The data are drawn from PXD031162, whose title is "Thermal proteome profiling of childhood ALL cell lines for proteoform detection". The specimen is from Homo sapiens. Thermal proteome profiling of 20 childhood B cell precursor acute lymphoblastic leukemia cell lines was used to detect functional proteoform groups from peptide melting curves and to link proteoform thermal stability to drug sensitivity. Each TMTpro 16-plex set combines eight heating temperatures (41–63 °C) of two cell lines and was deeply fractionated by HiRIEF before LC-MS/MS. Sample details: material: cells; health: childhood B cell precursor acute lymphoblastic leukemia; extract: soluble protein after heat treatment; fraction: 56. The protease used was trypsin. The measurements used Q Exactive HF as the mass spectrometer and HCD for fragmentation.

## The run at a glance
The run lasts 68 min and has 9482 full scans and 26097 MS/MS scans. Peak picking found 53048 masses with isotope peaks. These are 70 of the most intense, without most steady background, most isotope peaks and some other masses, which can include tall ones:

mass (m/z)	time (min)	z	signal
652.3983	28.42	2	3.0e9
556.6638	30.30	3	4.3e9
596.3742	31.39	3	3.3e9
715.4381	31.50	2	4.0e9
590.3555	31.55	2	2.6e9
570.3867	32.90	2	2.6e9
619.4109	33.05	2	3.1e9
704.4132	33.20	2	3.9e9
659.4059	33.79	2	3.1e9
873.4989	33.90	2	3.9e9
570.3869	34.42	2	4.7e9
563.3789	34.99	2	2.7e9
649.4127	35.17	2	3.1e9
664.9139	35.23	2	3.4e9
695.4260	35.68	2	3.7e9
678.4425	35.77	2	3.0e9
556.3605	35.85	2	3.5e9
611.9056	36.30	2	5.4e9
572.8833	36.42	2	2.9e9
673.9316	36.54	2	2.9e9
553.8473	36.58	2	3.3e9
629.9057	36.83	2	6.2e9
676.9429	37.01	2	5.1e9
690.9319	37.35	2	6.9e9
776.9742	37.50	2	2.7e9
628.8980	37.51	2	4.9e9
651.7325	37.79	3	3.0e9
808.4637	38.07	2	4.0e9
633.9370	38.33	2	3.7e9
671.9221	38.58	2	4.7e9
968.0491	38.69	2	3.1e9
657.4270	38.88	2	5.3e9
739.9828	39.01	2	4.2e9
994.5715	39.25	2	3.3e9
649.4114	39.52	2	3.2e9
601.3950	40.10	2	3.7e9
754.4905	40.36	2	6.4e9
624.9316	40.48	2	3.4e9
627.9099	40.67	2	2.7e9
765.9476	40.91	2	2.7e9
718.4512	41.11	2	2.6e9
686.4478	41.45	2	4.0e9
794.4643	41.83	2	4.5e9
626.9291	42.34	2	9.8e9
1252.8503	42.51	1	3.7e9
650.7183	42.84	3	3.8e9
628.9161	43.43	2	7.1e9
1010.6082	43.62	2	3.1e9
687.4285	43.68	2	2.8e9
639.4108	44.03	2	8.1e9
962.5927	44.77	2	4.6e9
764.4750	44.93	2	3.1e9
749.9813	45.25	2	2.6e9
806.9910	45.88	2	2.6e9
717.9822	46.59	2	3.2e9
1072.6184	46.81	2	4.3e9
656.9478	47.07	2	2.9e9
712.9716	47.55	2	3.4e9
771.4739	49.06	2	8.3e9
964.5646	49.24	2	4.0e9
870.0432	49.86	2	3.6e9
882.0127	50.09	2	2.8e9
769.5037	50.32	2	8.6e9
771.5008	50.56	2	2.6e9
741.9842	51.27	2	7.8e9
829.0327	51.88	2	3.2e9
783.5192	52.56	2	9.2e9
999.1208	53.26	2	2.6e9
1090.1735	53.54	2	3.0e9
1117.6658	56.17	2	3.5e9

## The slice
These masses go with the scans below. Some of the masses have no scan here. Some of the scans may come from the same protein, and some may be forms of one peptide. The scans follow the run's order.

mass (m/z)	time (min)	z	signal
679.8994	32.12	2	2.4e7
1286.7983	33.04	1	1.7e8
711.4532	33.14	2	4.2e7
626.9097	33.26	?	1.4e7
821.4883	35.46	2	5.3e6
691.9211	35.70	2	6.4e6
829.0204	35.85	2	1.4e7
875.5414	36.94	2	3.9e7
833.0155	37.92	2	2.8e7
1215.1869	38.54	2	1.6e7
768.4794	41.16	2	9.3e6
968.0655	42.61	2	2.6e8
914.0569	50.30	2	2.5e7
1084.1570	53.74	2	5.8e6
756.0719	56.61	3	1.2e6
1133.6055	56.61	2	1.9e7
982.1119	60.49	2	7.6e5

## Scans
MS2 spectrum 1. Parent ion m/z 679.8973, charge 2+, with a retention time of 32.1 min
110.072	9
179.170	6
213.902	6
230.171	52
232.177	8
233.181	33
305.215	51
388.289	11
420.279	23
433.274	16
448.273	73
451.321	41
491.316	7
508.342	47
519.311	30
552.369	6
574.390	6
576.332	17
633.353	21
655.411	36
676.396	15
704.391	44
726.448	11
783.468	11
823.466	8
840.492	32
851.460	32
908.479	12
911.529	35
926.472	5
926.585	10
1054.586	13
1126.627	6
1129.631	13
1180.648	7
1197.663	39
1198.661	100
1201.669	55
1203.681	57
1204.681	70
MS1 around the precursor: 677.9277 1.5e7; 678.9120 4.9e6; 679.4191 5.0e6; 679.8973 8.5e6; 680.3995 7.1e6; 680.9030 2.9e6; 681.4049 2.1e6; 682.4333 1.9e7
Interpreted peaks: 451.321 (y1 +K(tmtpro)); 508.342 (y2 +G); 655.411 (y3 +F); 726.448 (y4 +A); 783.468 (y5 +G); 840.492 (y6 +G); 911.529 (y7 +A); 448.273 (b1 +(tmtpro)-E(me)); 519.311 (b2 +A); 576.332 (b3 +G); 633.353 (b4 +G); 704.391 (b5 +A); 851.460 (b6 +F); 908.479 (b7 +G); 823.466 (y6-NH3); 420.279 (a1); 491.316 (a2); 676.396 (a5); 305.215 (intact tag)
Best candidate: (tmtpro)-E(me)AGGAFGK(tmtpro)
Est. probability: 90%
Source protein: ATPase inhibitor, mitochondrial (ATP5IF1, Q9UII2)

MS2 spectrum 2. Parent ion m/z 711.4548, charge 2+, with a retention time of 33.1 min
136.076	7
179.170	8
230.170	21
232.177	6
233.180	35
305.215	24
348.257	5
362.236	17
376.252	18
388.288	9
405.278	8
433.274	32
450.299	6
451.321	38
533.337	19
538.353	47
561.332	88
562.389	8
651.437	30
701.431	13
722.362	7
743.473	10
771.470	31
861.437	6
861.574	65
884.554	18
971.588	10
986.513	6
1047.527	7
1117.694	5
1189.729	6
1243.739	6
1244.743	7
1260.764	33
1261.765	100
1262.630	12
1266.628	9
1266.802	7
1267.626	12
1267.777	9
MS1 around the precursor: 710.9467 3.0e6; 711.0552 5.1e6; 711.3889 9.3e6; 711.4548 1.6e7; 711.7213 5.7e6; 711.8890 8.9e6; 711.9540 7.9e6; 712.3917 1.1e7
Interpreted peaks: 451.321 (y1 +K(tmtpro)); 538.353 (y2 +S); 651.437 (y3 +L); 861.574 (y5 +PI); 362.236 (b1 +(tmtpro)-G); 433.274 (b2 +A); 561.332 (b3 +Q); 771.470 (b5 +PI); 884.554 (b6 +L); 971.588 (b7 +S); 405.278 (a2); 533.337 (a3); 743.473 (a5); 305.215 (intact tag)
Best candidate: (tmtpro)-GAQPILSK(tmtpro)
Est. probability: 99%
Source protein: Perilipin-3 (PLIN3, O60664)

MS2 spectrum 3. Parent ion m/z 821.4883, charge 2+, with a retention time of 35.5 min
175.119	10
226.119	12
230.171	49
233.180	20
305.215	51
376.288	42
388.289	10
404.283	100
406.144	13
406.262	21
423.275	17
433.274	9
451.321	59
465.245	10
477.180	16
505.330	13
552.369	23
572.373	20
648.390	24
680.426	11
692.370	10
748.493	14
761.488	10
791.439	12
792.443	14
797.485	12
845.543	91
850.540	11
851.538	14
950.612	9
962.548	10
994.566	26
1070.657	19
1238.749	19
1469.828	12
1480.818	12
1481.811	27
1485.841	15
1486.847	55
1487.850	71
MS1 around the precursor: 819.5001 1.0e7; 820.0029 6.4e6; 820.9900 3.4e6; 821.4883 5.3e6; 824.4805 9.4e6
Interpreted peaks: 451.321 (y1 +K(tmtpro)); 552.369 (y2 +T); 680.426 (y3 +Q); 850.540 (y5 +GI); 465.245 (b1 +(tmtpro)-C(cam)); 692.370 (b4 +GGI); 791.439 (b5 +V); 305.215 (intact tag); 792.443 (b5 isotope); 851.538 (y5 isotope)
Best candidate: (tmtpro)-C(cam)GGIVGIQTK(tmtpro) selected as M+1
Est. probability: 90%
Source protein: Gasdermin-E (GSDME, O60443)

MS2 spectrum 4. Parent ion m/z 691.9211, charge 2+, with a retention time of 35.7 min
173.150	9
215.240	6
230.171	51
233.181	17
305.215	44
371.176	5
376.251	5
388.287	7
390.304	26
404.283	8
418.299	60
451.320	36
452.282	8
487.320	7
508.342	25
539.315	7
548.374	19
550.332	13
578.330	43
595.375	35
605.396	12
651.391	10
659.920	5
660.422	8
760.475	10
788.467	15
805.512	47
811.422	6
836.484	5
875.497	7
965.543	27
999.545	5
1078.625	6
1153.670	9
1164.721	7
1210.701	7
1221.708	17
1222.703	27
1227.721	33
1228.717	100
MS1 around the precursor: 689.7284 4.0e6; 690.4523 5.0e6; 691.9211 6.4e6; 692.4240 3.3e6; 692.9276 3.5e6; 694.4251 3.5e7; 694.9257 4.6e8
Interpreted peaks: 451.320 (y1 +K(tmtpro)); 508.342 (y2 +G); 595.375 (y3 +S); 805.512 (y5 +PL); 965.543 (y6 +C(cam)); 418.299 (b1 +(tmtpro)-L); 578.330 (b2 +C(cam)); 788.467 (b4 +PL); 875.497 (b5 +S); 390.304 (a1); 550.332 (a2); 760.475 (a4); 371.176 (internal C(cam)PL); 305.215 (intact tag)
Best candidate: (tmtpro)-LC(cam)PLSGK(tmtpro)
Est. probability: 98%
Source protein: Serrate RNA effector molecule homolog (SRRT, Q9BXP5)

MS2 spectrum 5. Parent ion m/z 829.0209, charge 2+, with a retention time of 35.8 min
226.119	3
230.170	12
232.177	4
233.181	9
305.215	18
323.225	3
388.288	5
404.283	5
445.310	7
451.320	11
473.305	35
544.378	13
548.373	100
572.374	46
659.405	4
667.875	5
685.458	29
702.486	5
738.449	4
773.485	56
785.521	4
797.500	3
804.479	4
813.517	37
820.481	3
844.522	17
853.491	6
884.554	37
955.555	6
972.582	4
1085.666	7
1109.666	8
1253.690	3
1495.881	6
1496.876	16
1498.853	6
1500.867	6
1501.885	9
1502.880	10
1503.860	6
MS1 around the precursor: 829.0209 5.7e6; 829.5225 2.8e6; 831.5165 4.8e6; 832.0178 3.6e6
Interpreted peaks: 451.320 (y1 +K(tmtpro)); 548.373 (y2 +P); 773.485 (y4 +PQ); 844.522 (y5 +A); 972.582 (y6 +Q); 1085.666 (y7 +L); 473.305 (b2 +(tmtpro)-PA); 572.374 (b3 +V); 685.458 (b4 +L); 813.517 (b5 +Q); 884.554 (b6 +A); 1109.666 (b8 +PQ); 659.405 (y3-NH3); 955.555 (y6-NH3); 445.310 (a2); 544.378 (a3); 785.521 (a5); 226.119 (internal PQ); 305.215 (intact tag)
Best candidate: (tmtpro)-PAVLQAPQPK(tmtpro)
Est. probability: 99%
Source protein: Ran-binding protein 3 (RANBP3, Q9H6Z4)

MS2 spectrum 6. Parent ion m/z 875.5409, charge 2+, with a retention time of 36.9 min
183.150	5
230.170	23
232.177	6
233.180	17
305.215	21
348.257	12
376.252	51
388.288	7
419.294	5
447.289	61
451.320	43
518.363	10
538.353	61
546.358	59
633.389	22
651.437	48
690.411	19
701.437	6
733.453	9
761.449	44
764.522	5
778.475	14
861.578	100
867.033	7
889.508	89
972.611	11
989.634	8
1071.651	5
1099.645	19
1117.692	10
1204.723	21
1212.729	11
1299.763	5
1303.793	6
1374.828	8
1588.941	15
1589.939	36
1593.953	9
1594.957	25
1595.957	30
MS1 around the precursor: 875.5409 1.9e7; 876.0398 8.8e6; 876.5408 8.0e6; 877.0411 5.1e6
Relative to scan 2, this peptide measures about 328.17 Da heavier. Recurring here: that scan's y1, y2, y3 and y5. Shifted by that mass: that scan's b1 to 690.411 (b5 here), b2 to 761.449 (b6 here), b3 to 889.508 (b7 here), b5 to 1099.645 (b9 here), b6 to 1212.729 (b10 here).
Interpreted peaks: 451.320 (y1 +K(tmtpro)); 538.353 (y2 +S); 651.437 (y3 +L); 764.522 (y4 +I); 861.578 (y5 +P); 989.634 (y6 +Q); 1117.692 (y8 +GA); 1204.723 (y9 +S); 1303.793 (y10 +V); 1374.828 (y11 +A); 376.252 (b1 +(tmtpro)-A); 447.289 (b2 +A); 546.358 (b3 +V); 633.389 (b4 +S); 690.411 (b5 +G); 761.449 (b6 +A); 889.508 (b7 +Q); 1099.645 (b9 +PI); 1212.729 (b10 +L); 1299.763 (b11 +S); 972.611 (y6-NH3); 348.257 (a1); 419.294 (a2); 518.363 (a3); 733.453 (a6); 1071.651 (a9); 867.033 (p-NH3(2+)); 305.215 (intact tag)
Best candidate: (tmtpro)-AAVSGAQPILSK(tmtpro)
Est. probability: 99%
Source protein: Perilipin-3 (PLIN3, O60664)

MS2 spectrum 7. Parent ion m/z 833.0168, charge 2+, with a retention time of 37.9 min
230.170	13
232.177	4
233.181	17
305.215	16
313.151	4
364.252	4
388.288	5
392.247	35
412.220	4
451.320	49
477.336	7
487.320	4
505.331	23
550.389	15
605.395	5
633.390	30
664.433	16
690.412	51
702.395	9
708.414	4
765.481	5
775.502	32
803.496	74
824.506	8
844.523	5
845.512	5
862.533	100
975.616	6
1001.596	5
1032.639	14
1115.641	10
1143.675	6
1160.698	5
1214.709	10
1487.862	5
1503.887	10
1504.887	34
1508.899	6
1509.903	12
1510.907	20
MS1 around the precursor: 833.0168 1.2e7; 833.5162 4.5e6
Interpreted peaks: 451.320 (y1 +K(tmtpro)); 550.389 (y2 +V); 664.433 (y3 +N); 765.481 (y4 +T); 862.533 (y5 +P); 975.616 (y6 +L); 1032.639 (y7 +G); 1160.698 (y8 +Q); 392.247 (b1 +(tmtpro)-S); 505.331 (b2 +I); 633.390 (b3 +Q); 690.412 (b4 +G); 803.496 (b5 +L); 1001.596 (b7 +PT); 1115.641 (b8 +N); 1214.709 (b9 +V); 844.523 (y5-H2O); 845.512 (y5-NH3); 1143.675 (y8-NH3); 487.320 (b2-H2O); 364.252 (a1); 477.336 (a2); 605.395 (a3); 775.502 (a5); 824.506 (p-NH3(2+)); 313.151 (internal PTN); 412.220 (internal PTNV); 305.215 (intact tag)
Best candidate: (tmtpro)-SIQGLPTNVK(tmtpro)
Est. probability: 99%
Source protein: Perilipin-3 (PLIN3, O60664)

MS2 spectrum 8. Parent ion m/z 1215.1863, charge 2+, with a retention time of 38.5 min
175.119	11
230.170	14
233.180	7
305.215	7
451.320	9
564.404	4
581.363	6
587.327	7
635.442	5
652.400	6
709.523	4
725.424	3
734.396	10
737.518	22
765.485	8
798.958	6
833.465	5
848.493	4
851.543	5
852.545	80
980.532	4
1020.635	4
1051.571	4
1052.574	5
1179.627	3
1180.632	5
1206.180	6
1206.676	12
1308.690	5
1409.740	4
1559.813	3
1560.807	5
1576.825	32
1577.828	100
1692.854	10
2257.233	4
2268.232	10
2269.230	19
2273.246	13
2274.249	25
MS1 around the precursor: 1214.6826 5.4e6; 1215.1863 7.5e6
Interpreted peaks: 175.119 (y1 +R); 587.327 (y5); 734.396 (y6 +F); 833.465 (y7 +V); 980.532 (y8 +F); 1051.571 (y9 +A); 1179.627 (y10 +Q); 1577.828 (y14); 1692.854 (y15 +D); 737.518 (b1 +(tmtpro)-K(tmtpro)); 852.545 (b2 +D); 1020.635 (b4 +PA); 725.424 (b8(2+)); 798.958 (b9(2+) +F); 848.493 (b10(2+) +V); 1559.813 (y14-H2O); 709.523 (a1); 1206.180 (p-H2O(2+)); 1206.676 (p-NH3(2+)); 305.215 (intact tag); 1052.574 (y9 isotope); 1180.632 (y10 isotope); 1560.807 (y14-H2O isotope)
Best candidate: (tmtpro)-K(tmtpro)DPATQ(deam)QAFVFGQNLR
Est. probability: 70%
Next best: (tmtpro)-K(tmtpro)DPATQQ(deam)AFVFGQNLR (confidence 15%)
Source protein: Ran-binding protein 3 (RANBP3, Q9H6Z4)

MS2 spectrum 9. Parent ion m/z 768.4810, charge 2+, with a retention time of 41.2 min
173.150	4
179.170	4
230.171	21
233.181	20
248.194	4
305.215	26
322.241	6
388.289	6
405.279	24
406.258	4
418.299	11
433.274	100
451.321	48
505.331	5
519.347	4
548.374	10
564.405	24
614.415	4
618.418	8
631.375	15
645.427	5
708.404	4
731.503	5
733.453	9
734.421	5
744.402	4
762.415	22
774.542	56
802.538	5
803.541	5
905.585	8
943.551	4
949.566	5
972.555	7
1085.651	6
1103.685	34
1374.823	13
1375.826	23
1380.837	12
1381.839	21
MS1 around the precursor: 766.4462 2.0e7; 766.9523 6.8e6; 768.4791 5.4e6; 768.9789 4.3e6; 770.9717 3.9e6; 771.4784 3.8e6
Interpreted peaks: 451.321 (y1 +K(tmtpro)); 564.405 (y2 +L); 774.542 (y4 +PI); 905.585 (y5 +M); 1103.685 (y7 +PT); 433.274 (b1 +(tmtpro)-Q); 631.375 (b3 +PT); 762.415 (b4 +M); 972.555 (b6 +PI); 744.402 (b4-H2O); 405.279 (a1); 734.421 (a4); 305.215 (intact tag)
Best candidate: (tmtpro)-QPTMPILK(tmtpro)
Est. probability: 99%
Source protein: Lysine-specific demethylase 3A (KDM3A, Q9Y4C1)

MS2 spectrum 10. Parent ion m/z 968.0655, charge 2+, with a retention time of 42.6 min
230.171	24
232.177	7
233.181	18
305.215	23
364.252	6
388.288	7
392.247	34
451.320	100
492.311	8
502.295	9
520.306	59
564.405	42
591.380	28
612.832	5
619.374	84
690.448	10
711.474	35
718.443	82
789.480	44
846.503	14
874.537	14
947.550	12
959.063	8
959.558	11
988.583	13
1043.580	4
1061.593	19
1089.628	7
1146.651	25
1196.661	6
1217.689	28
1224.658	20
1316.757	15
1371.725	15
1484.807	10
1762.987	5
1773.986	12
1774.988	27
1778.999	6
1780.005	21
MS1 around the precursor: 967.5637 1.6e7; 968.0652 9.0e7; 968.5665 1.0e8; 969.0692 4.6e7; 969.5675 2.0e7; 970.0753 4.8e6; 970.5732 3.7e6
Interpreted peaks: 451.320 (y1 +K(tmtpro)); 564.405 (y2 +I); 711.474 (y3 +F); 874.537 (y4 +Y); 988.583 (y5 +N); 1089.628 (y6 +T); 1146.651 (y7 +G); 1217.689 (y8 +A); 1316.757 (y9 +V); 392.247 (b1 +(tmtpro)-S); 520.306 (b2 +Q); 619.374 (b3 +V); 718.443 (b4 +V); 789.480 (b5 +A); 846.503 (b6 +G); 947.550 (b7 +T); 1061.593 (b8 +N); 1224.658 (b9 +Y); 1371.725 (b10 +F); 1484.807 (b11 +I); 502.295 (b2-H2O); 1043.580 (b8-H2O); 364.252 (a1); 492.311 (a2); 591.380 (a3); 690.448 (a4); 1196.661 (a9); 959.063 (p-H2O(2+)); 959.558 (p-NH3(2+)); 305.215 (intact tag)
Best candidate: (tmtpro)-SQVVAGTNYFIK(tmtpro)
Est. probability: 99%
Source protein: Cystatin-B (CSTB, P04080)

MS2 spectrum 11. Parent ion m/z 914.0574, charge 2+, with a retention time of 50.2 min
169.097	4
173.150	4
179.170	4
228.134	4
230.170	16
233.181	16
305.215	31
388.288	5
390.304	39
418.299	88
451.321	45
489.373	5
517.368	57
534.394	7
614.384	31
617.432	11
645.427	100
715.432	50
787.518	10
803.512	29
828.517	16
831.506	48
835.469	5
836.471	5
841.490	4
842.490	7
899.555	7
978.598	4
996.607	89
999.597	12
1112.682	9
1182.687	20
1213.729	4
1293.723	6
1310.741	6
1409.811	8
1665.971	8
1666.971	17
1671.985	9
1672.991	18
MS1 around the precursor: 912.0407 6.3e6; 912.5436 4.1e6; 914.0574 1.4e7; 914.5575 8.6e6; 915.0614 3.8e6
Interpreted peaks: 451.321 (y1 +K(tmtpro)); 614.384 (y2 +Y); 715.432 (y3 +T); 828.517 (y4 +I); 899.555 (y5 +A); 996.607 (y6 +P); 1182.687 (y7 +W); 1310.741 (y8 +Q); 1409.811 (y9 +V); 418.299 (b1 +(tmtpro)-I); 517.368 (b2 +V); 645.427 (b3 +Q); 831.506 (b4 +W); 999.597 (b6 +PA); 1112.682 (b7 +I); 1213.729 (b8 +T); 978.598 (y6-H2O); 1293.723 (y8-NH3); 390.304 (a1); 489.373 (a2); 617.432 (a3); 803.512 (a4); 169.097 (internal PA); 228.134 (internal VQ); 305.215 (intact tag)
Best candidate: (tmtpro)-IVQWPAITYK(tmtpro)
Est. probability: 99%
Source protein: Lysine-specific demethylase 3A (KDM3A, Q9Y4C1)

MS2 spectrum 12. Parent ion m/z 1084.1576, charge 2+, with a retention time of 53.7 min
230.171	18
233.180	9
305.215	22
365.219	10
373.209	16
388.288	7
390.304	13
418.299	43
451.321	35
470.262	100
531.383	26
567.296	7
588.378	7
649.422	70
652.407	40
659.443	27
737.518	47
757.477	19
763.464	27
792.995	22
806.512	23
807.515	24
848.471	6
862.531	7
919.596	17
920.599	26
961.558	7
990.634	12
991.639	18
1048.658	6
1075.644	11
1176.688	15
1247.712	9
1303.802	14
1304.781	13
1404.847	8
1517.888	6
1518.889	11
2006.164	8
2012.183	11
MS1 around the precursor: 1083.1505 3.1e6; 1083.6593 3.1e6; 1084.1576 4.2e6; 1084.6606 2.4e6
Interpreted peaks: 451.321 (y1 +K(tmtpro)); 649.422 (y3 +PT); 763.464 (y4 +N); 862.531 (y5 +V); 418.299 (b1 +(tmtpro)-L); 531.383 (b2 +L); 659.443 (b3 +Q); 806.512 (b4 +F); 919.596 (b5 +L); 990.634 (b6 +A); 390.304 (a1); 305.215 (intact tag); 807.515 (b4 isotope); 920.599 (b5 isotope); 991.639 (b6 isotope)
Best candidate: (tmtpro)-LLQFLAGQQVNPTK(tmtpro) selected as M+2
Est. probability: 55%
Next best: (tmtpro)-LLQFLAGQ(deam)QVNPTK(tmtpro) selected as M+1 (confidence 40%)
Source protein: Checkpoint protein HUS1 (HUS1, O60921)

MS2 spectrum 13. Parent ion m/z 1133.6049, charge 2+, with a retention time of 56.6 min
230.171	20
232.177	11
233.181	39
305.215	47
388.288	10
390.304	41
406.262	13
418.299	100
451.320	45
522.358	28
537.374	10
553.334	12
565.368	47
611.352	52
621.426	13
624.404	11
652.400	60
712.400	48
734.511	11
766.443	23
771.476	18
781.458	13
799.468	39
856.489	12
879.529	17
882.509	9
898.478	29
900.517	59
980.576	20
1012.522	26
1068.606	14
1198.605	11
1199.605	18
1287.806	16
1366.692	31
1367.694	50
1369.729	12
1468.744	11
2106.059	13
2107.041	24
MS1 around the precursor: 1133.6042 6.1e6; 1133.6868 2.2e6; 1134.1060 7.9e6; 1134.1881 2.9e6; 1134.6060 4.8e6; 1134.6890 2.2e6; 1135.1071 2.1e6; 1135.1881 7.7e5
Interpreted peaks: 451.320 (y1 +K(tmtpro)); 611.352 (y2 +C(cam)); 712.400 (y3 +T); 898.478 (y4 +W); 1012.522 (y5 +N); 1198.605 (y6 +W); 1366.692 (y8 +PA); 418.299 (b1 +(tmtpro)-L); 565.368 (b2 +F); 652.400 (b3 +S); 799.468 (b4 +F); 900.517 (b5 +T); 1068.606 (b7 +PA); 781.458 (b4-H2O); 882.509 (b5-H2O); 390.304 (a1); 537.374 (a2); 624.404 (a3); 771.476 (a4); 305.215 (intact tag); 1367.694 (y8 isotope)
Best candidate: (tmtpro)-LFSFTPAWNWTC(cam)K(tmtpro)
Est. probability: 99%
Source protein: Apoptosis-associated speck-like protein containing a CARD (PYCARD, Q9ULZ3)

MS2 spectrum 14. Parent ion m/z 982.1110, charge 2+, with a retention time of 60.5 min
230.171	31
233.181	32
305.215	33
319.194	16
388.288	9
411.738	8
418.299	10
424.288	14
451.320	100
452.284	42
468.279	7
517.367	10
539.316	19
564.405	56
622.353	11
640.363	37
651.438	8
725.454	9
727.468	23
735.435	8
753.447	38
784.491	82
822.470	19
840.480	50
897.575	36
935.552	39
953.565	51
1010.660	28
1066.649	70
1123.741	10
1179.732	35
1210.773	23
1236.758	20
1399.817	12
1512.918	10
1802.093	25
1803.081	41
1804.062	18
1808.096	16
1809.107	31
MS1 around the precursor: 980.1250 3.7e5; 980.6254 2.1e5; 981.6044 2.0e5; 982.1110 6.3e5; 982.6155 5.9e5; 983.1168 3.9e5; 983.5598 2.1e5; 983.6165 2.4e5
Interpreted peaks: 451.320 (y1 +K(tmtpro)); 564.405 (y2 +L); 727.468 (y3 +Y); 784.491 (y4 +G); 897.575 (y5 +L); 1010.660 (y6 +L); 1123.741 (y7 +L); 1210.773 (y8 +S); 452.284 (b1 +(tmtpro)-F); 539.316 (b2 +S); 640.363 (b3 +T); 753.447 (b4 +L); 840.480 (b5 +S); 953.565 (b6 +L); 1066.649 (b7 +L); 1179.732 (b8 +L); 1236.758 (b9 +G); 1399.817 (b10 +Y); 622.353 (b3-H2O); 735.435 (b4-H2O); 822.470 (b5-H2O); 935.552 (b6-H2O); 424.288 (a1); 725.454 (a4); 305.215 (intact tag)
Best candidate: (tmtpro)-FSTLSLLLGYLK(tmtpro)
Est. probability: 99%
Source protein: TELO2-interacting protein 1 homolog (TTI1, O43156)

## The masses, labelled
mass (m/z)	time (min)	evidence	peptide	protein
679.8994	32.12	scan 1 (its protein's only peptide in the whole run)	(tmtpro)-E(me)AGGAFGK(tmtpro)	ATP5IF1 (rests on one peptide)
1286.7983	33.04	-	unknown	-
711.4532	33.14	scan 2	(tmtpro)-GAQPILSK(tmtpro)	PLIN3
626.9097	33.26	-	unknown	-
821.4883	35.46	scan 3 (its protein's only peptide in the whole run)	(tmtpro)-C(cam)GGIVGIQTK(tmtpro) selected as M+1	GSDME (rests on one peptide)
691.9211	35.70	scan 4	(tmtpro)-LC(cam)PLSGK(tmtpro)	SRRT
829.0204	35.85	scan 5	(tmtpro)-PAVLQAPQPK(tmtpro)	RANBP3
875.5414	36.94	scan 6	(tmtpro)-AAVSGAQPILSK(tmtpro)	PLIN3
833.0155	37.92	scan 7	(tmtpro)-SIQGLPTNVK(tmtpro)	PLIN3
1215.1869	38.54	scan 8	(tmtpro)-K(tmtpro)DPATQ(deam)QAFVFGQNLR (uncertain)	RANBP3
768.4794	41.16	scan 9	(tmtpro)-QPTMPILK(tmtpro)	KDM3A
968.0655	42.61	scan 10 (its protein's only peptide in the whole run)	(tmtpro)-SQVVAGTNYFIK(tmtpro)	CSTB (rests on one peptide)
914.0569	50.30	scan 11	(tmtpro)-IVQWPAITYK(tmtpro)	KDM3A
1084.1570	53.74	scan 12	(tmtpro)-LLQFLAGQQVNPTK(tmtpro) selected as M+2 (uncertain)	HUS1
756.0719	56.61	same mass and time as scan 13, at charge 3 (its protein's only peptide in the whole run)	(tmtpro)-LFSFTPAWNWTC(cam)K(tmtpro)	PYCARD (rests on one peptide)
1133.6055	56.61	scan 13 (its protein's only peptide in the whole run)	(tmtpro)-LFSFTPAWNWTC(cam)K(tmtpro)	PYCARD (rests on one peptide)
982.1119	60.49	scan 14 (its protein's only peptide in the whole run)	(tmtpro)-FSTLSLLLGYLK(tmtpro)	TTI1 (rests on one peptide)

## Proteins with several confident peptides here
- Scans 2, 6 and 7: 3 peptides of Perilipin-3 (PLIN3, O60664). These scans cover residues 73-84 and 347-356 of its 434 residues.
- Scans 5 and 8: 2 peptides of Ran-binding protein 3 (RANBP3, Q9H6Z4). These scans cover residues 174-183 and 252-267 of its 567 residues.
- Scans 9 and 11: 2 peptides of Lysine-specific demethylase 3A (KDM3A, Q9Y4C1). These scans cover residues 108-117 and 840-847 of its 1321 residues.